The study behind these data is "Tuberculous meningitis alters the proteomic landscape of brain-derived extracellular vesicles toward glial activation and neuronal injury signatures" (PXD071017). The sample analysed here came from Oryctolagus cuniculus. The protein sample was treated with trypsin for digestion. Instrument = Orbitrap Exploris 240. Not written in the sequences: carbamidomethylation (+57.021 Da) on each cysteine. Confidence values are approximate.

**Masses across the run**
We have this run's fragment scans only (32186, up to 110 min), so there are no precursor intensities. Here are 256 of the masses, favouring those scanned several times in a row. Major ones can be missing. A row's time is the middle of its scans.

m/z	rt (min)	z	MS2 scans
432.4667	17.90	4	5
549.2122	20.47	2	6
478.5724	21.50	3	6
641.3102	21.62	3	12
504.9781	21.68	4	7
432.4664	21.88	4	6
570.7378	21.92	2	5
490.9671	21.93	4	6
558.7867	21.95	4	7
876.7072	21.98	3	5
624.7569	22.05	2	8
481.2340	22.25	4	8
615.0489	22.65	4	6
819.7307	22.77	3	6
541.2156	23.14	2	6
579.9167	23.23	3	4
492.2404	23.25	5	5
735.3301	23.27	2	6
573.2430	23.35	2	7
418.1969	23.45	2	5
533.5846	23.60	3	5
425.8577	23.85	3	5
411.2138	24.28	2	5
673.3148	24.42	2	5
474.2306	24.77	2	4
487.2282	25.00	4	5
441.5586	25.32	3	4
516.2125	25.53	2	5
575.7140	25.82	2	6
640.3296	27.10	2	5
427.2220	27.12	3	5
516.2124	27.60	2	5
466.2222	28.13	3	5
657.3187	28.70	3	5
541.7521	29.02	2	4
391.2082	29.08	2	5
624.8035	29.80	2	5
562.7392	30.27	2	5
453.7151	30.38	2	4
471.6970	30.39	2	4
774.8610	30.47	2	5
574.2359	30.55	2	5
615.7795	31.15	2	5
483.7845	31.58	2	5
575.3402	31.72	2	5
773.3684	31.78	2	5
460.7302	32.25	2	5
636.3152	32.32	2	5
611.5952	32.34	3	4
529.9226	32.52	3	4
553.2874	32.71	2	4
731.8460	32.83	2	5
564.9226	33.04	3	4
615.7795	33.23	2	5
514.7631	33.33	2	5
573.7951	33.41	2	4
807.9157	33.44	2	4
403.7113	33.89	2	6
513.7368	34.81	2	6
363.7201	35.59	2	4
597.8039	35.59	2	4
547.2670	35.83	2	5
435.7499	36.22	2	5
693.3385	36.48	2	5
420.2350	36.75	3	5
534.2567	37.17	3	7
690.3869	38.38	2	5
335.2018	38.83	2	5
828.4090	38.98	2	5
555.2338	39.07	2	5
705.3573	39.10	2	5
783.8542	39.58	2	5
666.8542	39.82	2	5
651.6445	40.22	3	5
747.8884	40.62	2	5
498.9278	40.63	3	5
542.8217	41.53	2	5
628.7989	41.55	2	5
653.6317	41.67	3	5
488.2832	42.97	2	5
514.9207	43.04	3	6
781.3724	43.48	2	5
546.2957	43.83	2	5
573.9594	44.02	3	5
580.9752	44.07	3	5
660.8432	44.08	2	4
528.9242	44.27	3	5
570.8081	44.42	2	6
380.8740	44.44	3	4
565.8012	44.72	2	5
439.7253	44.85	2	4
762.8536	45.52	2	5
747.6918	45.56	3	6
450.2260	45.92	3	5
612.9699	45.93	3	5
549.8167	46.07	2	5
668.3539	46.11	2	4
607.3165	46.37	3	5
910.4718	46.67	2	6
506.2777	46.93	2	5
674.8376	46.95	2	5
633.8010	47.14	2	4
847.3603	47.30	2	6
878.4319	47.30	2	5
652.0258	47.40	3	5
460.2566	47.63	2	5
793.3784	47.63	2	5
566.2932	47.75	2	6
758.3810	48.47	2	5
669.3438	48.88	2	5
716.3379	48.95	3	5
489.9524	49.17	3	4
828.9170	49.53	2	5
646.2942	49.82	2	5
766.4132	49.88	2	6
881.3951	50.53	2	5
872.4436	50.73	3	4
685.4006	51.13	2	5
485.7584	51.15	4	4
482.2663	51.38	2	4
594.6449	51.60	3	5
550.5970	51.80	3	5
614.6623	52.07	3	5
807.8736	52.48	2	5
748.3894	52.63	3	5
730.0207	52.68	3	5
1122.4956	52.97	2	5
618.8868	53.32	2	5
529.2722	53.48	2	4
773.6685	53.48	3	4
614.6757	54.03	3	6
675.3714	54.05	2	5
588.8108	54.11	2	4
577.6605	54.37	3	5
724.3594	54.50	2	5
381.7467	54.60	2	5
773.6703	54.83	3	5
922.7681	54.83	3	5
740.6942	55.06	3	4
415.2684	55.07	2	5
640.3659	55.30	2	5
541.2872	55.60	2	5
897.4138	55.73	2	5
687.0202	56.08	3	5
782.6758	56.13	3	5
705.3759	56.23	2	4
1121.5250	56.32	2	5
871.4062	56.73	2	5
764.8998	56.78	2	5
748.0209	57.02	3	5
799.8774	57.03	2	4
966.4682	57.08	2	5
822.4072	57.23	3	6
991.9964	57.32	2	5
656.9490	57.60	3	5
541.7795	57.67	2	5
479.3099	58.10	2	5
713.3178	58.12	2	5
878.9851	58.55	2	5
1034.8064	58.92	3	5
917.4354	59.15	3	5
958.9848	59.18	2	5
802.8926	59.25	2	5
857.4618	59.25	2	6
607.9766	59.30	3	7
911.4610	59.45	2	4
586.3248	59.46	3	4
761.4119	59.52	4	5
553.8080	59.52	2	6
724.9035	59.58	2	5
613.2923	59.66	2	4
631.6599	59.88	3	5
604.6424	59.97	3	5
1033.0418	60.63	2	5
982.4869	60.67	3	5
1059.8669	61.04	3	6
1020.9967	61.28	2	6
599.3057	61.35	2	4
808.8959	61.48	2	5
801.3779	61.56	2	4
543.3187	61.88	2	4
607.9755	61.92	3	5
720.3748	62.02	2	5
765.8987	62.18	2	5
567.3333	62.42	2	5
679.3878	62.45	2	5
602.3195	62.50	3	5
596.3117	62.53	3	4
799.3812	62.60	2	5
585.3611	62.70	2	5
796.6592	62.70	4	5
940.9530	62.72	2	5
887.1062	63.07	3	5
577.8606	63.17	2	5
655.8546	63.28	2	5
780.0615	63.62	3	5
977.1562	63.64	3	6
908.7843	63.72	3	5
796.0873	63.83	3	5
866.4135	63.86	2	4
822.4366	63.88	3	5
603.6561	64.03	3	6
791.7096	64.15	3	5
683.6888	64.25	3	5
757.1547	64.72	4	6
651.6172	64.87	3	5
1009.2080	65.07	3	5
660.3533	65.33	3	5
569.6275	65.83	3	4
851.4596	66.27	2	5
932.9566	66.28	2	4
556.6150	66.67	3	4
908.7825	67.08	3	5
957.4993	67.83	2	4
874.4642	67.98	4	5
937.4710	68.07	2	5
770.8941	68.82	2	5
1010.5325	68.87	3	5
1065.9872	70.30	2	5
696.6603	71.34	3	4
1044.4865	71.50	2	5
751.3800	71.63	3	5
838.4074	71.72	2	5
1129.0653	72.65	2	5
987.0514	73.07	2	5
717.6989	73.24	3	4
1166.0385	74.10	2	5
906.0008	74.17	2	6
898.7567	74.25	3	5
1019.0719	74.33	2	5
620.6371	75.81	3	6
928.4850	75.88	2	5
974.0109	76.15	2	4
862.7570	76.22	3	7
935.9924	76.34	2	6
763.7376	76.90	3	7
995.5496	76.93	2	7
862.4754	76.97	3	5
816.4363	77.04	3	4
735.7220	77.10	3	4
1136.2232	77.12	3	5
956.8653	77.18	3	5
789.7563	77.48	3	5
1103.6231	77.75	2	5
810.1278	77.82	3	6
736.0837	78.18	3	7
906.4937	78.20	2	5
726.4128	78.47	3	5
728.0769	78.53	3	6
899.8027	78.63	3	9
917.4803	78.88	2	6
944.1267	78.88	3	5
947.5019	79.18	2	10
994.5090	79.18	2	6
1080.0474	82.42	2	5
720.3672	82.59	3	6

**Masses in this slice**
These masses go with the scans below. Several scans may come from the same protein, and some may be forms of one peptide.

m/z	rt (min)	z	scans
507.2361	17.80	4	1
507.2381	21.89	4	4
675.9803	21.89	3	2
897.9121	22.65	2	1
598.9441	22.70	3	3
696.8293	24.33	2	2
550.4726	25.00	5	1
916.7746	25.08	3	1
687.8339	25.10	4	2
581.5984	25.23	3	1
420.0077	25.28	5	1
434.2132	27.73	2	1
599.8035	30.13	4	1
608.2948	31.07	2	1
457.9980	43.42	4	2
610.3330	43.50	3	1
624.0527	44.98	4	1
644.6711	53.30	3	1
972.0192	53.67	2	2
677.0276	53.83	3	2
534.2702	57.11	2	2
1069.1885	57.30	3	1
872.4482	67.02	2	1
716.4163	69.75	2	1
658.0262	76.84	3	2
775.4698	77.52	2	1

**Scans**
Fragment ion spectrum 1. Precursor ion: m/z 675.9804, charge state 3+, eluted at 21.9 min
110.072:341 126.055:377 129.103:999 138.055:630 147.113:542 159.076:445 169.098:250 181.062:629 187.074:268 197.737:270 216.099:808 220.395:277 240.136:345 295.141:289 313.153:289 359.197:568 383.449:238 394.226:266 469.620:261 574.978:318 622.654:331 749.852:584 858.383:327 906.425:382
Rank 1: SQPSQPSDHHETPPAAPDK
Est. probability: 0.90
Peaks accounted for:
110.072 341 Imm-H
126.055 377 ?
129.103 999 y1-H2O
138.055 630 ?
147.113 542 y1
159.076 445 ?
169.098 250 ?
181.062 629 ?
187.074 268 ?
197.737 270 ?
216.099 808 b2
220.395 277 ?
240.136 345 internal-PAA
295.141 289 b3-H2O
313.153 289 b3
359.197 568 y3
383.449 238 ?
394.226 266 ?
469.620 261 ?
574.978 318 ?
622.654 331 ?
749.852 584 y14 2+
858.383 327 ?
906.425 382 ?

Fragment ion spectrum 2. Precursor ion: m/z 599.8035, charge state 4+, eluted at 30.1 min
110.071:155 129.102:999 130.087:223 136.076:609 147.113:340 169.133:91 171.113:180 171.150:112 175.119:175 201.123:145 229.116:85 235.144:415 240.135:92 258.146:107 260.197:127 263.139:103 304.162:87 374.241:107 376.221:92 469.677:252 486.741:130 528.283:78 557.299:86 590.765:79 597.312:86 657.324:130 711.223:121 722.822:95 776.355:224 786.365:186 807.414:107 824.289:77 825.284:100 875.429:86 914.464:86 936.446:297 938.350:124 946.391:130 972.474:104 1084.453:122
Rank 1: no confident match

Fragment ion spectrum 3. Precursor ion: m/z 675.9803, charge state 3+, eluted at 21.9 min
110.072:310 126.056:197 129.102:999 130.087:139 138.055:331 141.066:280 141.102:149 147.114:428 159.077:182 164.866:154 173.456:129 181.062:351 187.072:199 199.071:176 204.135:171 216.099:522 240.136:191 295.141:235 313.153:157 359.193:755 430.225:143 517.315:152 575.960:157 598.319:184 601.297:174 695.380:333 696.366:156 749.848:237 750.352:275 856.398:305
The same precursor as scan 1 and at about the same time. The peaks in common include scan 1's b2, b3, y1, y3 and y14 2+.
Rank 1: SQPSQPSDHHETPPAAPDK
Est. probability: 0.90
Peaks accounted for:
110.072 310 Imm-H
126.056 197 ?
129.102 999 y1-H2O
130.087 139 y1-NH3
138.055 331 ?
141.066 280 ?
141.102 149 ?
147.114 428 y1
159.077 182 ?
164.866 154 ?
173.456 129 ?
181.062 351 ?
187.072 199 ?
199.071 176 b2-NH3
204.135 171 ?
216.099 522 b2
240.136 191 internal-PAA
295.141 235 b3-H2O
313.153 157 b3
359.193 755 y3
430.225 143 y4
517.315 152 ?
575.960 157 ?
598.319 184 y6
601.297 174 ?
695.380 333 y7
696.366 156 ?
749.848 237 y14 2+
750.352 275 y14 2+ isotope
856.398 305 ?

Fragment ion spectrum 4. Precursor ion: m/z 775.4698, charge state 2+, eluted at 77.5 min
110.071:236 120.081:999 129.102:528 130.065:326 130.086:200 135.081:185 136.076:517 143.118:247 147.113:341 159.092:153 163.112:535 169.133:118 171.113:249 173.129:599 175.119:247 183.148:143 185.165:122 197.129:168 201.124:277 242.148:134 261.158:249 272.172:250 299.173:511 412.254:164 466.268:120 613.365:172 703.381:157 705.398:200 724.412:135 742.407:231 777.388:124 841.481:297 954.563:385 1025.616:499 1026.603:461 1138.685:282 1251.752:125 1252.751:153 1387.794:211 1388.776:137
Rank 1: GLQLLALVEEVLPR
Est. probability: 0.99
Peaks accounted for:
110.071 236 ?
120.081 999 ?
129.102 528 ?
130.065 326 ?
130.086 200 ?
135.081 185 ?
136.076 517 ?
143.118 247 a2
147.113 341 ?
159.092 153 ?
163.112 535 ?
169.133 118 ?
171.113 249 b2
173.129 599 ?
175.119 247 y1
183.148 143 ?
185.165 122 ?
197.129 168 ?
201.124 277 ?
242.148 134 ?
261.158 249 ?
272.172 250 y2
299.173 511 b3
412.254 164 b4
466.268 120 ?
613.365 172 y5
703.381 157 ?
705.398 200 ?
724.412 135 y6-H2O
742.407 231 y6
777.388 124 ?
841.481 297 y7
954.563 385 y8
1025.616 499 y9
1026.603 461 ?
1138.685 282 y10
1251.752 125 y11
1252.751 153 y11 isotope
1387.794 211 ?
1388.776 137 ?

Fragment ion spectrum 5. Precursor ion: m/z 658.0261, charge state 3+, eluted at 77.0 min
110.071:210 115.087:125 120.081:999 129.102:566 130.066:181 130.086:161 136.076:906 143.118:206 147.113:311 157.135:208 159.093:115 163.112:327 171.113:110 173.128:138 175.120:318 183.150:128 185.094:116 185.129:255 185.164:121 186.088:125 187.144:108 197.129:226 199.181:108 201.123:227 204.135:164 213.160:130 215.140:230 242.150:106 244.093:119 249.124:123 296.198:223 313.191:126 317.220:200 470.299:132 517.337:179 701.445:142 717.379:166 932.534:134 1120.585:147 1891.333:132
Rank 1: no reliable match

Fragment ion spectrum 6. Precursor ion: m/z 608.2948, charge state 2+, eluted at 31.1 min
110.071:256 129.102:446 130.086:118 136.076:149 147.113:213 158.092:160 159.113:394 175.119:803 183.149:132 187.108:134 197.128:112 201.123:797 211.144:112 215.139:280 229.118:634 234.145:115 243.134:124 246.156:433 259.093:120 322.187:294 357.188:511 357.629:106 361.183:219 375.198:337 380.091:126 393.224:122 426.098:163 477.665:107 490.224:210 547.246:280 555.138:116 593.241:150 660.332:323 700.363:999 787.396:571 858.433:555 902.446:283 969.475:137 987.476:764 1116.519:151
Rank 1: VEEASPLEGER
Est. probability: 0.99
Peaks accounted for:
110.071 256 ?
129.102 446 ?
130.086 118 ?
136.076 149 ?
147.113 213 ?
158.092 160 y1-NH3
159.113 394 ?
175.119 803 y1
183.149 132 internal-PL-CO
187.108 134 ?
197.128 112 ?
201.123 797 a2
211.144 112 internal-PL
215.139 280 internal-LE-CO
229.118 634 b2
234.145 115 ?
243.134 124 internal-LE
246.156 433 ?
259.093 120 internal-EE
322.187 294 ?
357.188 511 ?
357.629 106 ?
361.183 219 y3
375.198 337 ?
380.091 126 ?
393.224 122 ?
426.098 163 ?
477.665 107 ?
490.224 210 y4
547.246 280 ?
555.138 116 ?
593.241 150 ?
660.332 323 ?
700.363 999 y6
787.396 571 y7
858.433 555 y8
902.446 283 ?
969.475 137 ?
987.476 764 y9
1116.519 151 y10

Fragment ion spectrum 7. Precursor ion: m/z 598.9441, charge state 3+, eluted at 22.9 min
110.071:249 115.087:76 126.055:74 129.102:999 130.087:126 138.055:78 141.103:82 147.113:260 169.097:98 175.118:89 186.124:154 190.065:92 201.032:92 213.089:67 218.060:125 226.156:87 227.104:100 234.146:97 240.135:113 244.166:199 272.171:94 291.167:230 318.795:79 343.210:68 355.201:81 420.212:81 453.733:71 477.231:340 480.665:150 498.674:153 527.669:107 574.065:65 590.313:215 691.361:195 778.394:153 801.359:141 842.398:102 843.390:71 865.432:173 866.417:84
Rank 1: GCGKPATEESSTLGEGSK
Est. probability: 0.99
Peaks accounted for:
110.071 249 ?
115.087 76 ?
126.055 74 ?
129.102 999 y1-H2O
130.087 126 y1-NH3
138.055 78 ?
141.103 82 ?
147.113 260 y1
169.097 98 ?
175.118 89 ?
186.124 154 ?
190.065 92 a2
201.032 92 ?
213.089 67 ?
218.060 125 b2
226.156 87 ?
227.104 100 ?
234.146 97 y2
240.135 113 ?
244.166 199 ?
272.171 94 ?
291.167 230 y3
318.795 79 ?
343.210 68 ?
355.201 81 ?
420.212 81 y4
453.733 71 ?
477.231 340 y5
480.665 150 ?
498.674 153 ?
527.669 107 ?
574.065 65 ?
590.313 215 y6
691.361 195 y7
778.394 153 y8
801.359 141 b8
842.398 102 ?
843.390 71 ?
865.432 173 y9
866.417 84 ?

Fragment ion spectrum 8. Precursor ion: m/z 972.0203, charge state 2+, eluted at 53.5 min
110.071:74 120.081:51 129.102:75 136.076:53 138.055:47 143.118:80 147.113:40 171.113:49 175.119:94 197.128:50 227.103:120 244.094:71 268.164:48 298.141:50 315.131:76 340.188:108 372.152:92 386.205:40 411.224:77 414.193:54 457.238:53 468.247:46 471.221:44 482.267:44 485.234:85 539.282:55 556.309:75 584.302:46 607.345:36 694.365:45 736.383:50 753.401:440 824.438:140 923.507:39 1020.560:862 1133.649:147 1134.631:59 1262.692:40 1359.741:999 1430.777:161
Rank 1: GIVN[Deamidated]GAAPELPVAPGGPAAGAR
Est. probability: 0.85
Peaks accounted for:
110.071 74 ?
120.081 51 ?
129.102 75 ?
136.076 53 ?
138.055 47 ?
143.118 80 a2
147.113 40 ?
171.113 49 b2
175.119 94 y1
197.128 50 internal-PV
227.103 120 internal-PE
244.094 71 internal-N[Deamidated]GA
268.164 48 internal-PVA
298.141 50 internal-APE
315.131 76 internal-N[Deamidated]GAA
340.188 108 internal-PEL
372.152 92 ?
386.205 40 ?
411.224 77 internal-APEL
414.193 54 ?
457.238 53 ?
468.247 46 ?
471.221 44 ?
482.267 44 ?
485.234 85 ?
539.282 55 ?
556.309 75 a7
584.302 46 b7
607.345 36 internal-PELPVA
694.365 45 ?
736.383 50 ?
753.401 440 y9
824.438 140 y10
923.507 39 y11
1020.560 862 y12
1133.649 147 y13
1134.631 59 ?
1262.692 40 y14
1359.741 999 y15
1430.777 161 y16

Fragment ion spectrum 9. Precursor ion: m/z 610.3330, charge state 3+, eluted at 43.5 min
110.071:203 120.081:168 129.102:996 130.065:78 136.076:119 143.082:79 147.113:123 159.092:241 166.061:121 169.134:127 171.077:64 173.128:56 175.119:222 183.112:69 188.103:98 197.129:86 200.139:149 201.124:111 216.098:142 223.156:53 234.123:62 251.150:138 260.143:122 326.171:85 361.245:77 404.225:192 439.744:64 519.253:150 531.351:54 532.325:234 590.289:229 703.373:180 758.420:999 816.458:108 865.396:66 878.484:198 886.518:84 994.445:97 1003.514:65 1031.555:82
Rank 1: IHPVEVFEPGAEHIVR
Est. probability: 0.60
Peaks accounted for:
110.071 203 Imm-H
120.081 168 Imm-F
129.102 996 ?
130.065 78 ?
136.076 119 ?
143.082 79 ?
147.113 123 ?
159.092 241 ?
166.061 121 ?
169.134 127 ?
171.077 64 ?
173.128 56 ?
175.119 222 y1
183.112 69 ?
188.103 98 ?
197.129 86 ?
200.139 149 ?
201.124 111 ?
216.098 142 ?
223.156 53 a2
234.123 62 ?
251.150 138 b2
260.143 122 ?
326.171 85 ?
361.245 77 ?
404.225 192 ?
439.744 64 y8 2+
519.253 150 ?
531.351 54 ?
532.325 234 ?
590.289 229 ?
703.373 180 ?
758.420 999 ?
816.458 108 ?
865.396 66 ?
878.484 198 y8
886.518 84 ?
994.445 97 ?
1003.514 65 ?
1031.555 82 ?

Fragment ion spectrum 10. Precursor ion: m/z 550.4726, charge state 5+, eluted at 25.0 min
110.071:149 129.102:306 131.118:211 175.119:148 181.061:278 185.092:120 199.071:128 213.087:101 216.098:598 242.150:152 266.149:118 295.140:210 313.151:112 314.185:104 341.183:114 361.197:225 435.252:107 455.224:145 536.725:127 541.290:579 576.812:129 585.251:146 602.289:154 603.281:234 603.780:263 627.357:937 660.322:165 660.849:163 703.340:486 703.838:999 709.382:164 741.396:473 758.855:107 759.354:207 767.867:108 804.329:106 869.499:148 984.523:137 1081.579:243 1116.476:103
Against scan 3, the neutral mass is about 722.41 Da heavier. Shared peaks include that scan's b2 and b3. Shifted by that mass: scan 3's y3 to 1081.579 (y9 here).
Rank 1: SQPSQPSDHHETPPAAPDKNPQNIR
Est. probability: 0.90
Peaks accounted for:
110.071 149 Imm-H
129.102 306 ?
131.118 211 ?
175.119 148 y1
181.061 278 ?
185.092 120 internal-PS
199.071 128 b2-NH3
213.087 101 internal-PD
216.098 598 b2
242.150 152 ?
266.149 118 internal-PPA
295.140 210 b3-H2O
313.151 112 b3
314.185 104 y5 2+
341.183 114 internal-PDK
361.197 225 y9 3+
435.252 107 y7 2+
455.224 145 internal-PDKN
536.725 127 ?
541.290 579 y9 2+
576.812 129 y10 2+
585.251 146 ?
602.289 154 ?
603.281 234 ?
603.780 263 ?
627.357 937 y5
660.322 165 ?
660.849 163 y12 2+
703.340 486 ?
703.838 999 ?
709.382 164 y13 2+
741.396 473 y6
758.855 107 ?
759.354 207 ?
767.867 108 ?
804.329 106 ?
869.499 148 y7
984.523 137 y8
1081.579 243 y9
1116.476 103 ?

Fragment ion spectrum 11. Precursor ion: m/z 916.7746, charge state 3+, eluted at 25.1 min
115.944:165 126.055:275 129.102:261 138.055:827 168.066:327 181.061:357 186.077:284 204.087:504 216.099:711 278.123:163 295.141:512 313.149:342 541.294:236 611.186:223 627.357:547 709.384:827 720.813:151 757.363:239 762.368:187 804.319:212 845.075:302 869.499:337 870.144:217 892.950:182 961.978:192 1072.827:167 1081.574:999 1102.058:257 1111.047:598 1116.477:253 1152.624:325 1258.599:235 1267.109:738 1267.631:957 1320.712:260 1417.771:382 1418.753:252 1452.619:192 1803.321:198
Same neutral mass as scan 10, at another charge and at about the same time. Shared peaks include scan 10's b2, b3, y5, y7, y9, y9 2+ and y13 2+.
Rank 1: SQPSQPSDHHETPPAAPDKNPQNIR
Est. probability: 0.90
Peaks accounted for:
115.944 165 ?
126.055 275 ?
129.102 261 ?
138.055 827 ?
168.066 327 ?
181.061 357 ?
186.077 284 ?
204.087 504 ?
216.099 711 b2
278.123 163 ?
295.141 512 b3-H2O
313.149 342 b3
541.294 236 y9 2+
611.186 223 ?
627.357 547 y5
709.384 827 y13 2+
720.813 151 ?
757.363 239 ?
762.368 187 ?
804.319 212 ?
845.075 302 y23 3+
869.499 337 y7
870.144 217 ?
892.950 182 y16 2+
961.978 192 ?
1072.827 167 ?
1081.574 999 y9
1102.058 257 ?
1111.047 598 y20 2+
1116.477 253 ?
1152.624 325 y10
1258.599 235 y23-NH3 2+
1267.109 738 y23 2+
1267.631 957 ?
1320.712 260 y12
1417.771 382 y13
1418.753 252 ?
1452.619 192 ?
1803.321 198 ?

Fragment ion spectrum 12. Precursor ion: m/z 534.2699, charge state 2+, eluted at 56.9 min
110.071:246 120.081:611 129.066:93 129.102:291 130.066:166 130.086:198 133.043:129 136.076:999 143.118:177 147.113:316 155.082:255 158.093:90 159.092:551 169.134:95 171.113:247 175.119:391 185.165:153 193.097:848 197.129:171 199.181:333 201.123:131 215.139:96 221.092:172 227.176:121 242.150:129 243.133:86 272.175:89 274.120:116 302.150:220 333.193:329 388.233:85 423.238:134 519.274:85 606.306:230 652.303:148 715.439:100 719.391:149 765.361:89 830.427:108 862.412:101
Rank 1: GYQISWWK
Est. probability: 0.99
Peaks accounted for:
110.071 246 ?
120.081 611 ?
129.066 93 ?
129.102 291 y1-H2O
130.066 166 ?
130.086 198 y1-NH3
133.043 129 ?
136.076 999 Imm-Y
143.118 177 ?
147.113 316 y1
155.082 255 ?
158.093 90 ?
159.092 551 Imm-W
169.134 95 ?
171.113 247 ?
175.119 391 ?
185.165 153 ?
193.097 848 a2
197.129 171 ?
199.181 333 ?
201.123 131 internal-IS
215.139 96 ?
221.092 172 b2
227.176 121 ?
242.150 129 internal-QI
243.133 86 ?
272.175 89 ?
274.120 116 internal-SW
302.150 220 ?
333.193 329 y2
388.233 85 ?
423.238 134 ?
519.274 85 y3
606.306 230 y4
652.303 148 ?
715.439 100 ?
719.391 149 y5
765.361 89 ?
830.427 108 y6-NH3
862.412 101 ?

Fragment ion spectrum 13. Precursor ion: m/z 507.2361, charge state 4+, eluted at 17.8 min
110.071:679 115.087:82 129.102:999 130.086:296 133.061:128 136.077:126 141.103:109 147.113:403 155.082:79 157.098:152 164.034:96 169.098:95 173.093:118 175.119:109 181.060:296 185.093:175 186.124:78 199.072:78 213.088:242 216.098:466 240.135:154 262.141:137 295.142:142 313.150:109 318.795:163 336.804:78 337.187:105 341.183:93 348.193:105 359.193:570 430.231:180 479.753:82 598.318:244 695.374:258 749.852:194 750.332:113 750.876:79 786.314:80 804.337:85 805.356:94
The same neutral mass as scan 3, at another charge, but 4 min earlier. The peaks in common include scan 3's b2, b3, y1, y3, y4, y6, y7 and y14 2+.
Rank 1: SQPSQPSDHHETPPAAPDK
Est. probability: 0.99
Peaks accounted for:
110.071 679 Imm-H
115.087 82 ?
129.102 999 y1-H2O
130.086 296 y1-NH3
133.061 128 ?
136.077 126 ?
141.103 109 internal-PA-CO
147.113 403 y1
155.082 79 ?
157.098 152 internal-PS-CO
164.034 96 ?
169.098 95 internal-PA
173.093 118 ?
175.119 109 ?
181.060 296 ?
185.093 175 internal-PS
186.124 78 ?
199.072 78 b2-NH3
213.088 242 internal-PD
216.098 466 b2
240.135 154 internal-PAA
262.141 137 y2
295.142 142 b3-H2O
313.150 109 b3
318.795 163 ?
336.804 78 ?
337.187 105 internal-PPAA
341.183 93 y3-H2O
348.193 105 y7 2+
359.193 570 y3
430.231 180 y4
479.753 82 ?
598.318 244 y6
695.374 258 y7
749.852 194 y14 2+
750.332 113 ?
750.876 79 ?
786.314 80 ?
804.337 85 ?
805.356 94 y15-NH3 2+

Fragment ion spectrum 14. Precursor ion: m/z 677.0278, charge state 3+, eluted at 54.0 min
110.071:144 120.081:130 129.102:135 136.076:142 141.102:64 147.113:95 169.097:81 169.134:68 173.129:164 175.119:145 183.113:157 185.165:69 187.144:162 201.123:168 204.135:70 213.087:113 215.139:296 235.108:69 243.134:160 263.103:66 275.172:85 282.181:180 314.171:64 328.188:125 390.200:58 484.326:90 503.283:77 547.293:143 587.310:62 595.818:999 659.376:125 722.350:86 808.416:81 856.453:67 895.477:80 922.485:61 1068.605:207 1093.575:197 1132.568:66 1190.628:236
Rank 1: VTVLDVPDPPENLQLSHR
Est. probability: 0.60
Peaks accounted for:
110.071 144 Imm-H
120.081 130 ?
129.102 135 ?
136.076 142 ?
141.102 64 ?
147.113 95 ?
169.097 81 ?
169.134 68 ?
173.129 164 a2
175.119 145 y1
183.113 157 b2-H2O
185.165 69 ?
187.144 162 ?
201.123 168 b2
204.135 70 ?
213.087 113 internal-PD
215.139 296 ?
235.108 69 ?
243.134 160 ?
263.103 66 ?
275.172 85 ?
282.181 180 b3-H2O
314.171 64 ?
328.188 125 internal-VLD
390.200 58 ?
484.326 90 ?
503.283 77 ?
547.293 143 y9 2+
587.310 62 y10-NH3 2+
595.818 999 y10 2+
659.376 125 ?
722.350 86 ?
808.416 81 ?
856.453 67 ?
895.477 80 ?
922.485 61 ?
1068.605 207 ?
1093.575 197 y9
1132.568 66 ?
1190.628 236 y10

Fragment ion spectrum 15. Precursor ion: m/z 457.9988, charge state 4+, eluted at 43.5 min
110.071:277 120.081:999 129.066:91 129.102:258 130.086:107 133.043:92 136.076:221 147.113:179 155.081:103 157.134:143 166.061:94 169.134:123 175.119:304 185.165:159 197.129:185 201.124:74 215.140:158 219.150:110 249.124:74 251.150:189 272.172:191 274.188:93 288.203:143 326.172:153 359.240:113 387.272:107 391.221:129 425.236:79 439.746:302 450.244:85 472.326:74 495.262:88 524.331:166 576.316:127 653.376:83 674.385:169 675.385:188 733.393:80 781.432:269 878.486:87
Rank 1: IHPVEVFEPGAEHIVR
Est. probability: 0.99
Peaks accounted for:
110.071 277 Imm-H
120.081 999 Imm-F
129.066 91 internal-GA
129.102 258 ?
130.086 107 ?
133.043 92 ?
136.076 221 ?
147.113 179 ?
155.081 103 internal-PG
157.134 143 ?
166.061 94 ?
169.134 123 internal-PV-CO
175.119 304 y1
185.165 159 ?
197.129 185 internal-PV
201.124 74 ?
215.140 158 ?
219.150 110 ?
249.124 74 ?
251.150 189 b2
272.172 191 ?
274.188 93 y2
288.203 143 ?
326.172 153 internal-PVE
359.240 113 ?
387.272 107 y3
391.221 129 y7 2+
425.236 79 ?
439.746 302 y8 2+
450.244 85 ?
472.326 74 ?
495.262 88 y9-H2O 2+
524.331 166 y4
576.316 127 b5
653.376 83 y5
674.385 169 ?
675.385 188 b6
733.393 80 ?
781.432 269 y7
878.486 87 y8

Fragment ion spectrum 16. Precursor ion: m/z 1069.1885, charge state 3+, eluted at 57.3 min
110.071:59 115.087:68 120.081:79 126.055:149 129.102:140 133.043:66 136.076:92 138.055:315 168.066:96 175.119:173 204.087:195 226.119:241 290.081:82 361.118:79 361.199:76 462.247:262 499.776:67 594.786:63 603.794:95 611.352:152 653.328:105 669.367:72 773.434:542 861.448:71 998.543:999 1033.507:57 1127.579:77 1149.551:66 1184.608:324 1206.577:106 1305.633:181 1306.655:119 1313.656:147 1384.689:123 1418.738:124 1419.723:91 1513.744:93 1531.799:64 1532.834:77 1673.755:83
Rank 1: KPQSAVYSSGGSGVLLCEAEGEPQPTITWR isolated at M+1
Est. probability: 0.99
Peaks accounted for:
110.071 59 ?
115.087 68 ?
120.081 79 ?
126.055 149 ?
129.102 140 ?
133.043 66 Imm-C(cam)
136.076 92 Imm-Y
138.055 315 ?
168.066 96 ?
175.119 173 y1
204.087 195 ?
226.119 241 internal-PQ
290.081 82 internal-CE
361.118 79 internal-CEA
361.199 76 y2
462.247 262 y3
499.776 67 y8 2+
594.786 63 b13-H2O 2+
603.794 95 b13 2+
611.352 152 b6
653.328 105 b14 2+
669.367 72 ?
773.434 542 y6
861.448 71 b8
998.543 999 y8
1033.507 57 ?
1127.579 77 y9
1149.551 66 b12
1184.608 324 y10
1206.577 106 b13
1305.633 181 b14
1306.655 119 ?
1313.656 147 y11
1384.689 123 y12
1418.738 124 b15
1419.723 91 ?
1513.744 93 y13
1531.799 64 b16
1532.834 77 ?
1673.755 83 y14

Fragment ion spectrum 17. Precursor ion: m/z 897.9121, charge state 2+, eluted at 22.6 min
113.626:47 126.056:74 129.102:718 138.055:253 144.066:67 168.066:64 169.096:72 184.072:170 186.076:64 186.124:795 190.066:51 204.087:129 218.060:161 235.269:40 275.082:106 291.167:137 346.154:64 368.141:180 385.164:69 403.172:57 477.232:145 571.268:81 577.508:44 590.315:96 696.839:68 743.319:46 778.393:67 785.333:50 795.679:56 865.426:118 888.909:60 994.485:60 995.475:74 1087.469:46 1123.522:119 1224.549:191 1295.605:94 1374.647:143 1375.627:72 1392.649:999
The same neutral mass as scan 7, at another charge and at about the same time. The peaks in common include that scan's b2, y3, y5, y6, y8 and y9.
Rank 1: GCGKPATEESSTLGEGSK
Est. probability: 0.99
Peaks accounted for:
113.626 47 ?
126.056 74 ?
129.102 718 y1-H2O
138.055 253 ?
144.066 67 ?
168.066 64 ?
169.096 72 internal-PA
184.072 170 ?
186.076 64 ?
186.124 795 internal-GK
190.066 51 a2
204.087 129 ?
218.060 161 b2
235.269 40 ?
275.082 106 b3
291.167 137 y3
346.154 64 internal-CGK
368.141 180 ?
385.164 69 b4-H2O
403.172 57 b4
477.232 145 y5
571.268 81 b6
577.508 44 ?
590.315 96 y6
696.839 68 y14 2+
743.319 46 ?
778.393 67 y8
785.333 50 ?
795.679 56 ?
865.426 118 y9
888.909 60 precursor-H2O 2+
994.485 60 y10
995.475 74 ?
1087.469 46 ?
1123.522 119 y11
1224.549 191 y12
1295.605 94 y13
1374.647 143 y14-H2O
1375.627 72 b14
1392.649 999 y14

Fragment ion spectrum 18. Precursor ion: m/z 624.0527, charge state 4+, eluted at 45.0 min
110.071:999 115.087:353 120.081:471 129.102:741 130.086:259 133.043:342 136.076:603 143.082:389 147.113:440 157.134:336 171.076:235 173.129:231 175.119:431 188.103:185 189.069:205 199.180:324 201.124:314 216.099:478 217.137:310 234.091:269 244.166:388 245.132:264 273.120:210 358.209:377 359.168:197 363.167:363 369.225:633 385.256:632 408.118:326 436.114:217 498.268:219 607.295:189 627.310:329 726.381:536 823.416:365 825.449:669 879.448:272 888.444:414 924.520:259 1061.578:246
Rank 1: CTASNALGTASHNFHVVVEEPPR
Est. probability: 0.90
Peaks accounted for:
110.071 999 Imm-H
115.087 353 ?
120.081 471 Imm-F
129.102 741 ?
130.086 259 ?
133.043 342 a1
136.076 603 ?
143.082 389 ?
147.113 440 ?
157.134 336 ?
171.076 235 ?
173.129 231 ?
175.119 431 y1
188.103 185 ?
189.069 205 ?
199.180 324 ?
201.124 314 ?
216.099 478 ?
217.137 310 ?
234.091 269 a2
244.166 388 ?
245.132 264 ?
273.120 210 internal-ASN
358.209 377 ?
359.168 197 ?
363.167 363 ?
369.225 633 y3
385.256 632 ?
408.118 326 ?
436.114 217 ?
498.268 219 y4
607.295 189 ?
627.310 329 y5
726.381 536 y6
823.416 365 ?
825.449 669 y7
879.448 272 y16-H2O 2+
888.444 414 y16 2+
924.520 259 y8
1061.578 246 y9

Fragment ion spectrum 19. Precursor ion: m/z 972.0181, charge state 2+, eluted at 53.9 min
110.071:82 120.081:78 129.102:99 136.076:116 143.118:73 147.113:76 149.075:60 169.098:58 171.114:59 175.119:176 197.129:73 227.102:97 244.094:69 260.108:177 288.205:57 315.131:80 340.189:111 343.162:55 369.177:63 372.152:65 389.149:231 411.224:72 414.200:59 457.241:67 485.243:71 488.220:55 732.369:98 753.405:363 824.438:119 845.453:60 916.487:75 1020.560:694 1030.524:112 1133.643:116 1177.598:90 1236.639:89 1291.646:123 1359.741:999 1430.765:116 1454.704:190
The same precursor as scan 8 and at about the same time. The peaks in common include scan 8's b2, y1, y9, y10, y12, y13, y15 and y16.
Rank 1: GIVN[Deamidated]GAAPELPVAPGGPAAGAR
Est. probability: 0.85
Peaks accounted for:
110.071 82 ?
120.081 78 ?
129.102 99 ?
136.076 116 ?
143.118 73 a2
147.113 76 ?
149.075 60 ?
169.098 58 internal-AP
171.114 59 b2
175.119 176 y1
197.129 73 internal-PV
227.102 97 internal-PE
244.094 69 internal-N[Deamidated]GA
260.108 177 ?
288.205 57 ?
315.131 80 internal-N[Deamidated]GAA
340.189 111 internal-PEL
343.162 55 internal-VN[Deamidated]GA
369.177 63 internal-AAPE
372.152 65 ?
389.149 231 ?
411.224 72 internal-APEL
414.200 59 ?
457.241 67 ?
485.243 71 ?
488.220 55 ?
732.369 98 ?
753.405 363 y9
824.438 119 y10
845.453 60 ?
916.487 75 ?
1020.560 694 y12
1030.524 112 ?
1133.643 116 y13
1177.598 90 ?
1236.639 89 ?
1291.646 123 ?
1359.741 999 y15
1430.765 116 y16
1454.704 190 ?

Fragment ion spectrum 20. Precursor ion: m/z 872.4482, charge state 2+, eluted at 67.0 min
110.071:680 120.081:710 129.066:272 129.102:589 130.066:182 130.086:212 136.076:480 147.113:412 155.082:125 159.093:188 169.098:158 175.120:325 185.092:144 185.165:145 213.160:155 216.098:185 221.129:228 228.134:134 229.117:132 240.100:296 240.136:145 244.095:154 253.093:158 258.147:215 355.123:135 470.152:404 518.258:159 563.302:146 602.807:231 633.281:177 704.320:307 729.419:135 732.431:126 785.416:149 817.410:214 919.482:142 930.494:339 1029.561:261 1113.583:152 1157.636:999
Rank 1: unassigned

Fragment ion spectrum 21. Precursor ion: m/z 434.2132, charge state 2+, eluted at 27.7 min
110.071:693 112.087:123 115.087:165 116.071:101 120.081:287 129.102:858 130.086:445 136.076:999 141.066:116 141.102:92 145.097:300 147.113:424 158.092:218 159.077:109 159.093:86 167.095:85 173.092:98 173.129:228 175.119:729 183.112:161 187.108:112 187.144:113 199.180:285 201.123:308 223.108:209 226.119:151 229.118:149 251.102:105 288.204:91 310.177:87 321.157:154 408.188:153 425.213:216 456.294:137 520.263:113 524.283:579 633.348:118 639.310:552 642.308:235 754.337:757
Rank 1: IDDVSYR
Est. probability: 0.99
Peaks accounted for:
110.071 693 ?
112.087 123 Imm-R-NH3
115.087 165 ?
116.071 101 ?
120.081 287 ?
129.102 858 ?
130.086 445 ?
136.076 999 Imm-Y
141.066 116 ?
141.102 92 ?
145.097 300 ?
147.113 424 ?
158.092 218 y1-NH3
159.077 109 ?
159.093 86 ?
167.095 85 ?
173.092 98 ?
173.129 228 ?
175.119 729 y1
183.112 161 ?
187.108 112 internal-VS
187.144 113 ?
199.180 285 ?
201.123 308 a2
223.108 209 internal-SY-CO
226.119 151 ?
229.118 149 b2
251.102 105 internal-SY
288.204 91 ?
310.177 87 ?
321.157 154 y2-NH3
408.188 153 y3-NH3
425.213 216 y3
456.294 137 ?
520.263 113 ?
524.283 579 y4
633.348 118 ?
639.310 552 y5
642.308 235 ?
754.337 757 y6

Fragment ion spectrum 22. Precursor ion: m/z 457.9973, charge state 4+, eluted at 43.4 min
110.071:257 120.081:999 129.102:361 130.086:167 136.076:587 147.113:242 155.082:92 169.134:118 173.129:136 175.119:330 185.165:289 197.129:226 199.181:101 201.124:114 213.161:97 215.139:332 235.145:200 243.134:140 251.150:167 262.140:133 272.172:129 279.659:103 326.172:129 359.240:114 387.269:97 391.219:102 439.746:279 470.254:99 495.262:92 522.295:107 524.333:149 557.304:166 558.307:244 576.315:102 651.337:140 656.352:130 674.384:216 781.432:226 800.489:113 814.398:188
Same precursor as scan 15 and at about the same time. Shared peaks include scan 15's b2, b5, y1, y3, y4, y7, y7 2+ and y8 2+.
Rank 1: IHPVEVFEPGAEHIVR
Est. probability: 0.90
Peaks accounted for:
110.071 257 Imm-H
120.081 999 Imm-F
129.102 361 ?
130.086 167 ?
136.076 587 ?
147.113 242 ?
155.082 92 ?
169.134 118 ?
173.129 136 ?
175.119 330 y1
185.165 289 ?
197.129 226 ?
199.181 101 ?
201.124 114 ?
213.161 97 ?
215.139 332 ?
235.145 200 ?
243.134 140 ?
251.150 167 b2
262.140 133 ?
272.172 129 ?
279.659 103 b5-H2O 2+
326.172 129 internal-PVE
359.240 114 ?
387.269 97 y3
391.219 102 y7 2+
439.746 279 y8 2+
470.254 99 ?
495.262 92 y9-H2O 2+
522.295 107 ?
524.333 149 y4
557.304 166 ?
558.307 244 b5-H2O
576.315 102 b5
651.337 140 ?
656.352 130 ?
674.384 216 ?
781.432 226 y7
800.489 113 ?
814.398 188 ?

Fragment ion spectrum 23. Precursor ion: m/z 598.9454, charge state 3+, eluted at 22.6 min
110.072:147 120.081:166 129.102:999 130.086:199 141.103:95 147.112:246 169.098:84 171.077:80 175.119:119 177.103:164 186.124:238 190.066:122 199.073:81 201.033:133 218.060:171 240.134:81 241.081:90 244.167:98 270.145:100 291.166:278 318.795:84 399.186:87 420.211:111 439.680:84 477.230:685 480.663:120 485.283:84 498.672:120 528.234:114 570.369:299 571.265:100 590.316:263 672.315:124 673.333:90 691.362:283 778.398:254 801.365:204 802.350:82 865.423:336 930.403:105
Same precursor as scan 7 and at about the same time. Recurring here: scan 7's y1, y3, y4, y5, y6, y7, y8 and y9.
Rank 1: GCGKPATEESSTLGEGSK
Est. probability: 0.99
Peaks accounted for:
110.072 147 ?
120.081 166 ?
129.102 999 y1-H2O
130.086 199 y1-NH3
141.103 95 internal-PA-CO
147.112 246 y1
169.098 84 internal-PA
171.077 80 ?
175.119 119 ?
177.103 164 ?
186.124 238 internal-GK
190.066 122 a2
199.073 81 ?
201.033 133 ?
218.060 171 b2
240.134 81 ?
241.081 90 ?
244.167 98 ?
270.145 100 internal-PAT
291.166 278 y3
318.795 84 ?
399.186 87 internal-PATE
420.211 111 y4
439.680 84 ?
477.230 685 y5
480.663 120 ?
485.283 84 ?
498.672 120 ?
528.234 114 internal-PATEE
570.369 299 ?
571.265 100 b6
590.316 263 y6
672.315 124 b7
673.333 90 ?
691.362 283 y7
778.398 254 y8
801.365 204 b8
802.350 82 ?
865.423 336 y9
930.403 105 b9

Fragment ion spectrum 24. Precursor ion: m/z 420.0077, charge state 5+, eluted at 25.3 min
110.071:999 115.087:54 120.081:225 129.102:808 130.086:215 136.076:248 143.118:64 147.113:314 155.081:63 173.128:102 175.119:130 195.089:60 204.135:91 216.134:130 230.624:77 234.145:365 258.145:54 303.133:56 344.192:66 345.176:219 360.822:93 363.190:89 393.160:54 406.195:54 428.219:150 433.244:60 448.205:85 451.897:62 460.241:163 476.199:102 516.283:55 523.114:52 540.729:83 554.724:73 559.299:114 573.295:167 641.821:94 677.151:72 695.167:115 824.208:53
Rank 1: HGSGHHGDWHISLSKPSEK
Est. probability: 0.90
Peaks accounted for:
110.071 999 Imm-H
115.087 54 ?
120.081 225 ?
129.102 808 y1-H2O
130.086 215 y1-NH3
136.076 248 ?
143.118 64 ?
147.113 314 y1
155.081 63 ?
173.128 102 ?
175.119 130 ?
195.089 60 b2
204.135 91 ?
216.134 130 ?
230.624 77 y4 2+
234.145 365 ?
258.145 54 y2-H2O
303.133 56 ?
344.192 66 ?
345.176 219 y3-H2O
360.822 93 ?
363.190 89 y3
393.160 54 b8 2+
406.195 54 ?
428.219 150 ?
433.244 60 ?
448.205 85 a5
451.897 62 ?
460.241 163 y4
476.199 102 b5
516.283 55 ?
523.114 52 ?
540.729 83 ?
554.724 73 b10 2+
559.299 114 ?
573.295 167 ?
641.821 94 ?
677.151 72 ?
695.167 115 ?
824.208 53 ?

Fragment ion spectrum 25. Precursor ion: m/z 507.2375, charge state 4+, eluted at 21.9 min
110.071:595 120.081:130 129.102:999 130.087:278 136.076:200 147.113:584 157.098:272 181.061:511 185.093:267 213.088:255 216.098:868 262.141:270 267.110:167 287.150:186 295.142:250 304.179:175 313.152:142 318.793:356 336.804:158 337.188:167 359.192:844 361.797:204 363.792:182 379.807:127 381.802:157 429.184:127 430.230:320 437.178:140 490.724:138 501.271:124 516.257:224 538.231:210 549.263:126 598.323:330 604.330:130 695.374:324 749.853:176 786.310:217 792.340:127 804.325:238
Same neutral mass as scan 1, in a different charge state and at about the same time. Recurring here: that scan's b2, b3, y1, y3 and y14 2+.
Rank 1: SQPSQPSDHHETPPAAPDK
Est. probability: 0.99
Peaks accounted for:
110.071 595 Imm-H
120.081 130 ?
129.102 999 y1-H2O
130.087 278 y1-NH3
136.076 200 ?
147.113 584 y1
157.098 272 internal-PS-CO
181.061 511 ?
185.093 267 internal-PS
213.088 255 internal-PD
216.098 868 b2
262.141 270 y2
267.110 167 internal-HE
287.150 186 ?
295.142 250 b3-H2O
304.179 175 ?
313.152 142 b3
318.793 356 ?
336.804 158 ?
337.188 167 internal-PPAA
359.192 844 y3
361.797 204 ?
363.792 182 ?
379.807 127 ?
381.802 157 ?
429.184 127 ?
430.230 320 y4
437.178 140 internal-PSDH
490.724 138 ?
501.271 124 y5
516.257 224 ?
538.231 210 ?
549.263 126 ?
598.323 330 y6
604.330 130 ?
695.374 324 y7
749.853 176 y14 2+
786.310 217 ?
792.340 127 ?
804.325 238 ?

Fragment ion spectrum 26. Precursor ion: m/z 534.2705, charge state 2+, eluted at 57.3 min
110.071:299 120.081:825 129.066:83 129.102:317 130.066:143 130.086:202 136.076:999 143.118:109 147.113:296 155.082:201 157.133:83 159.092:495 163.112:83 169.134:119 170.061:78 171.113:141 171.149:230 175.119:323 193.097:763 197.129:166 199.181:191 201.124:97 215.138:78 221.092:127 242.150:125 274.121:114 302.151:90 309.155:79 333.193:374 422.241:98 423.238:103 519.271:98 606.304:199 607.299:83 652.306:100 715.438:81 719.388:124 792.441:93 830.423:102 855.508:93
The same precursor as scan 12 and at about the same time. Recurring here: scan 12's b2, y1, y2, y3, y4 and y5.
Rank 1: GYQISWWK
Est. probability: 0.99
Peaks accounted for:
110.071 299 ?
120.081 825 ?
129.066 83 ?
129.102 317 y1-H2O
130.066 143 ?
130.086 202 y1-NH3
136.076 999 Imm-Y
143.118 109 ?
147.113 296 y1
155.082 201 ?
157.133 83 ?
159.092 495 Imm-W
163.112 83 ?
169.134 119 ?
170.061 78 ?
171.113 141 ?
171.149 230 ?
175.119 323 ?
193.097 763 a2
197.129 166 ?
199.181 191 ?
201.124 97 internal-IS
215.138 78 ?
221.092 127 b2
242.150 125 internal-QI
274.121 114 internal-SW
302.151 90 ?
309.155 79 ?
333.193 374 y2
422.241 98 ?
423.238 103 ?
519.271 98 y3
606.304 199 y4
607.299 83 ?
652.306 100 ?
715.438 81 ?
719.388 124 y5
792.441 93 ?
830.423 102 y6-NH3
855.508 93 ?

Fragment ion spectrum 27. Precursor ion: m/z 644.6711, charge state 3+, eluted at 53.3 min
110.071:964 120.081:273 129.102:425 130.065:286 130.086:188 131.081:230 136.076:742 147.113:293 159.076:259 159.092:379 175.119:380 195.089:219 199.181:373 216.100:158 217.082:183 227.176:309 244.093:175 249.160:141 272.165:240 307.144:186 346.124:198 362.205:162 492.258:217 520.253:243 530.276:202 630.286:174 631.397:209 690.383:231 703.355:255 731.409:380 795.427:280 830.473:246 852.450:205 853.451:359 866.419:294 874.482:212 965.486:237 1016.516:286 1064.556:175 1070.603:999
Rank 1: VN[Deamidated]GAPLDGHPVAGDVIFPR
Est. probability: 0.65
Peaks accounted for:
110.071 964 Imm-H
120.081 273 Imm-F
129.102 425 ?
130.065 286 ?
130.086 188 ?
131.081 230 ?
136.076 742 ?
147.113 293 ?
159.076 259 ?
159.092 379 ?
175.119 380 y1
195.089 219 ?
199.181 373 ?
216.100 158 ?
217.082 183 ?
227.176 309 ?
244.093 175 internal-N[Deamidated]GA
249.160 141 ?
272.165 240 ?
307.144 186 ?
346.124 198 ?
362.205 162 ?
492.258 217 ?
520.253 243 internal-PLDGH
530.276 202 ?
630.286 174 ?
631.397 209 y5
690.383 231 ?
703.355 255 ?
731.409 380 ?
795.427 280 y15 2+
830.473 246 ?
852.450 205 ?
853.451 359 ?
866.419 294 ?
874.482 212 y8
965.486 237 ?
1016.516 286 ?
1064.556 175 ?
1070.603 999 y10

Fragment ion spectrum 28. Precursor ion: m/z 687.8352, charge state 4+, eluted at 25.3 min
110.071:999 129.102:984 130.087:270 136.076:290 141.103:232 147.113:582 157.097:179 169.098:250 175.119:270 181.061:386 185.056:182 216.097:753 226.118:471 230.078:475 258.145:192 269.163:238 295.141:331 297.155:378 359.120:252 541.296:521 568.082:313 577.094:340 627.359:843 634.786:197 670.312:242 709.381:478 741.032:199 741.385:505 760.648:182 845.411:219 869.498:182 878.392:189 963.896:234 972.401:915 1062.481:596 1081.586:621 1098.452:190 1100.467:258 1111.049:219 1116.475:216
Same neutral mass as scan 11, at another charge and at about the same time. Shared peaks include that scan's b2, y5, y7, y9, y9 2+, y13 2+ and y20 2+.
Rank 1: SQPSQPSDHHETPPAAPDKNPQNIR
Est. probability: 0.90
Peaks accounted for:
110.071 999 Imm-H
129.102 984 ?
130.087 270 ?
136.076 290 ?
141.103 232 ?
147.113 582 ?
157.097 179 ?
169.098 250 ?
175.119 270 y1
181.061 386 ?
185.056 182 ?
216.097 753 b2
226.118 471 ?
230.078 475 ?
258.145 192 ?
269.163 238 ?
295.141 331 b3-H2O
297.155 378 ?
359.120 252 ?
541.296 521 y9 2+
568.082 313 ?
577.094 340 ?
627.359 843 y5
634.786 197 ?
670.312 242 ?
709.381 478 y13 2+
741.032 199 y20 3+
741.385 505 ?
760.648 182 ?
845.411 219 ?
869.498 182 y7
878.392 189 ?
963.896 234 ?
972.401 915 ?
1062.481 596 ?
1081.586 621 y9
1098.452 190 ?
1100.467 258 ?
1111.049 219 y20 2+
1116.475 216 ?

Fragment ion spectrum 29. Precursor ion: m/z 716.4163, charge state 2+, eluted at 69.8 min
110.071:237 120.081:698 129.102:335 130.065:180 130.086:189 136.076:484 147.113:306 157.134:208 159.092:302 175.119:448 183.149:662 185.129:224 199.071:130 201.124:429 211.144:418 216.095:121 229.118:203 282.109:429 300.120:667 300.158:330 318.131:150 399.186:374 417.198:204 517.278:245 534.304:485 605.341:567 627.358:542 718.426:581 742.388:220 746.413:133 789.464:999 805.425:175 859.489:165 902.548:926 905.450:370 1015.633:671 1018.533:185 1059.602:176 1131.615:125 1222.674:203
Rank 1: DTTVLLALAPYVR
Est. probability: 0.99
Peaks accounted for:
110.071 237 ?
120.081 698 ?
129.102 335 ?
130.065 180 ?
130.086 189 ?
136.076 484 Imm-Y
147.113 306 ?
157.134 208 internal-LA-CO
159.092 302 ?
175.119 448 y1
183.149 662 ?
185.129 224 internal-LA
199.071 130 b2-H2O
201.124 429 internal-TV
211.144 418 ?
216.095 121 ?
229.118 203 ?
282.109 429 ?
300.120 667 b3-H2O
300.158 330 ?
318.131 150 b3
399.186 374 b4-H2O
417.198 204 b4
517.278 245 y4-NH3
534.304 485 y4
605.341 567 y5
627.358 542 ?
718.426 581 y6
742.388 220 ?
746.413 133 ?
789.464 999 y7
805.425 175 ?
859.489 165 ?
902.548 926 y8
905.450 370 ?
1015.633 671 y9
1018.533 185 ?
1059.602 176 ?
1131.615 125 ?
1222.674 203 ?

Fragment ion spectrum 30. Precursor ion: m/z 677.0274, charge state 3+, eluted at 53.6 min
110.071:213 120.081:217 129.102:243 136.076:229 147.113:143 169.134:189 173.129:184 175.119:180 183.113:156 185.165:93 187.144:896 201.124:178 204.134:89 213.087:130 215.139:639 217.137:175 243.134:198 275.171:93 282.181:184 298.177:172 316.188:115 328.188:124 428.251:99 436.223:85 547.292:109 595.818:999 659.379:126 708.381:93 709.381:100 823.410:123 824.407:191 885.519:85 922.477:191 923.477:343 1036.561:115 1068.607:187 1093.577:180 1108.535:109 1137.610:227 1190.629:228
Rank 1: VTVLDVPDPPENLQLSHR
Est. probability: 0.60
Peaks accounted for:
110.071 213 Imm-H
120.081 217 ?
129.102 243 ?
136.076 229 ?
147.113 143 ?
169.134 189 ?
173.129 184 a2
175.119 180 y1
183.113 156 b2-H2O
185.165 93 ?
187.144 896 ?
201.124 178 b2
204.134 89 ?
213.087 130 ?
215.139 639 ?
217.137 175 ?
243.134 198 ?
275.171 93 ?
282.181 184 b3-H2O
298.177 172 ?
316.188 115 ?
328.188 124 internal-VLD
428.251 99 ?
436.223 85 ?
547.292 109 y9 2+
595.818 999 y10 2+
659.379 126 ?
708.381 93 ?
709.381 100 ?
823.410 123 ?
824.407 191 ?
885.519 85 ?
922.477 191 ?
923.477 343 ?
1036.561 115 ?
1068.607 187 ?
1093.577 180 y9
1108.535 109 ?
1137.610 227 ?
1190.629 228 y10

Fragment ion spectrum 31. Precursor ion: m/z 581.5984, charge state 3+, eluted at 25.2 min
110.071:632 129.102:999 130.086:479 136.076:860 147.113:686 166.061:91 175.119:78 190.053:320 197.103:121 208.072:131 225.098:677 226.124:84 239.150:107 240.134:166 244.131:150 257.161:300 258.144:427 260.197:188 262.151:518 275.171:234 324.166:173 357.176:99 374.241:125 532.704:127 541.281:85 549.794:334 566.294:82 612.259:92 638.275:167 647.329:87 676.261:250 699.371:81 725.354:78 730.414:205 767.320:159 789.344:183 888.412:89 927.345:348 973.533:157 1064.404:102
Rank 1: SHVLELHCESSSDSR
Est. probability: 0.99
Peaks accounted for:
110.071 632 Imm-H
129.102 999 ?
130.086 479 ?
136.076 860 ?
147.113 686 ?
166.061 91 ?
175.119 78 y1
190.053 320 ?
197.103 121 a2
208.072 131 ?
225.098 677 b2
226.124 84 ?
239.150 107 ?
240.134 166 ?
244.131 150 ?
257.161 300 ?
258.144 427 ?
260.197 188 ?
262.151 518 y2
275.171 234 ?
324.166 173 b3
357.176 99 ?
374.241 125 ?
532.704 127 y9 2+
541.281 85 ?
549.794 334 ?
566.294 82 b5
612.259 92 ?
638.275 167 y6
647.329 87 ?
676.261 250 ?
699.371 81 ?
725.354 78 ?
730.414 205 ?
767.320 159 y7
789.344 183 ?
888.412 89 ?
927.345 348 y8
973.533 157 ?
1064.404 102 y9

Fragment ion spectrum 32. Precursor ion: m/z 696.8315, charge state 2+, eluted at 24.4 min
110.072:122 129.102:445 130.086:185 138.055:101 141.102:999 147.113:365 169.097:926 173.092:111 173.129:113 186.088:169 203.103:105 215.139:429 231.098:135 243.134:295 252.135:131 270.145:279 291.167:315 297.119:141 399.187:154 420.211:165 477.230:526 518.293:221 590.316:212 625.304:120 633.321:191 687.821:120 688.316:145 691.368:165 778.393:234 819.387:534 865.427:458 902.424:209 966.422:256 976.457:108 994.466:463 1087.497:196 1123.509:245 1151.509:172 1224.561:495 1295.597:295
Relative to scan 17, the neutral mass is about 402.16 Da lighter. Recurring here: that scan's y5, y6, y8, y9, y10, y11, y12 and y13.
Rank 1: PATEESSTLGEGSK
Est. probability: 0.99
Peaks accounted for:
110.072 122 ?
129.102 445 y1-H2O
130.086 185 y1-NH3
138.055 101 ?
141.102 999 a2
147.113 365 y1
169.097 926 b2
173.092 111 internal-AT
173.129 113 ?
186.088 169 ?
203.103 105 internal-TE-CO
215.139 429 internal-TL
231.098 135 internal-TE
243.134 295 ?
252.135 131 b3-H2O
270.145 279 b3
291.167 315 y3
297.119 141 ?
399.187 154 b4
420.211 165 y4
477.230 526 y5
518.293 221 ?
590.316 212 y6
625.304 120 ?
633.321 191 ?
687.821 120 precursor-H2O 2+
688.316 145 precursor-NH3 2+
691.368 165 y7
778.393 234 y8
819.387 534 ?
865.427 458 y9
902.424 209 ?
966.422 256 ?
976.457 108 y10-H2O
994.466 463 y10
1087.497 196 ?
1123.509 245 y11
1151.509 172 ?
1224.561 495 y12
1295.597 295 y13

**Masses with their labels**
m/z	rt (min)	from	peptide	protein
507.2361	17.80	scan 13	SQPSQPSDHHETPPAAPDK	CHL1
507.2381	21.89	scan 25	SQPSQPSDHHETPPAAPDK	CHL1
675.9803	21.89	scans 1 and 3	SQPSQPSDHHETPPAAPDK	CHL1
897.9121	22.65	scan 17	GCGKPATEESSTLGEGSK	CHL1
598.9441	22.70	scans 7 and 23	GCGKPATEESSTLGEGSK	CHL1
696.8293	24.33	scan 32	PATEESSTLGEGSK	CHL1
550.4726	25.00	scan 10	SQPSQPSDHHETPPAAPDKNPQNIR	CHL1
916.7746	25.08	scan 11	SQPSQPSDHHETPPAAPDKNPQNIR	CHL1
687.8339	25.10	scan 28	SQPSQPSDHHETPPAAPDKNPQNIR	CHL1
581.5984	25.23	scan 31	SHVLELHCESSSDSR	CHL1
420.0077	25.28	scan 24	HGSGHHGDWHISLSKPSEK	PODXL2
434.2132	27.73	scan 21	IDDVSYR	CHL1
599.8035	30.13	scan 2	unknown	-
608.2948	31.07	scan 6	VEEASPLEGER	CHL1
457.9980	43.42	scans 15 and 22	IHPVEVFEPGAEHIVR	CHL1
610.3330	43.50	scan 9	IHPVEVFEPGAEHIVR (uncertain)	CHL1, if the peptide is right
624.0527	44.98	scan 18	CTASNALGTASHNFHVVVEEPPR	CHL1
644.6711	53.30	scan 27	VN[Deamidated]GAPLDGHPVAGDVIFPR (uncertain)	CHL1, if the peptide is right
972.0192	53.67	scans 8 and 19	GIVN[Deamidated]GAAPELPVAPGGPAAGAR	ATP6V1B2
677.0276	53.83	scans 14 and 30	VTVLDVPDPPENLQLSHR (uncertain)	CHL1, if the peptide is right
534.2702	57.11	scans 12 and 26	GYQISWWK	CHL1
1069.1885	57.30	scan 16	KPQSAVYSSGGSGVLLCEAEGEPQPTITWR isolated at M+1	CHL1
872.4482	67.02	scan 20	unknown	-
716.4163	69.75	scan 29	DTTVLLALAPYVR	CHL1
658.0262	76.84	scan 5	unknown	-
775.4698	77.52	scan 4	GLQLLALVEEVLPR	PODXL2

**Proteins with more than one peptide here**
- Scans 1, 3, 6, 7, 10, 11, 12, 13, 15, 16, 17, 18, 21, 22, 23, 25, 26, 28, 29, 31 and 32: 12 peptides of Neural cell adhesion molecule L1-like protein (CHL1, A0A5F9C772). These scans cover residues 297-303, 310-332, 336-365, 460-470, 529-543, 669-681, 695-719, 846-853, 1002-1019 and 1034-1049 of its 1211 residues. Scans 9, 14, 27 and 30 may belong here too.
- Scans 4 and 24: 2 peptides of Podocalyxin like 2 (PODXL2, A0A5F9DNP4). These scans cover residues 530-562 of its 760 residues.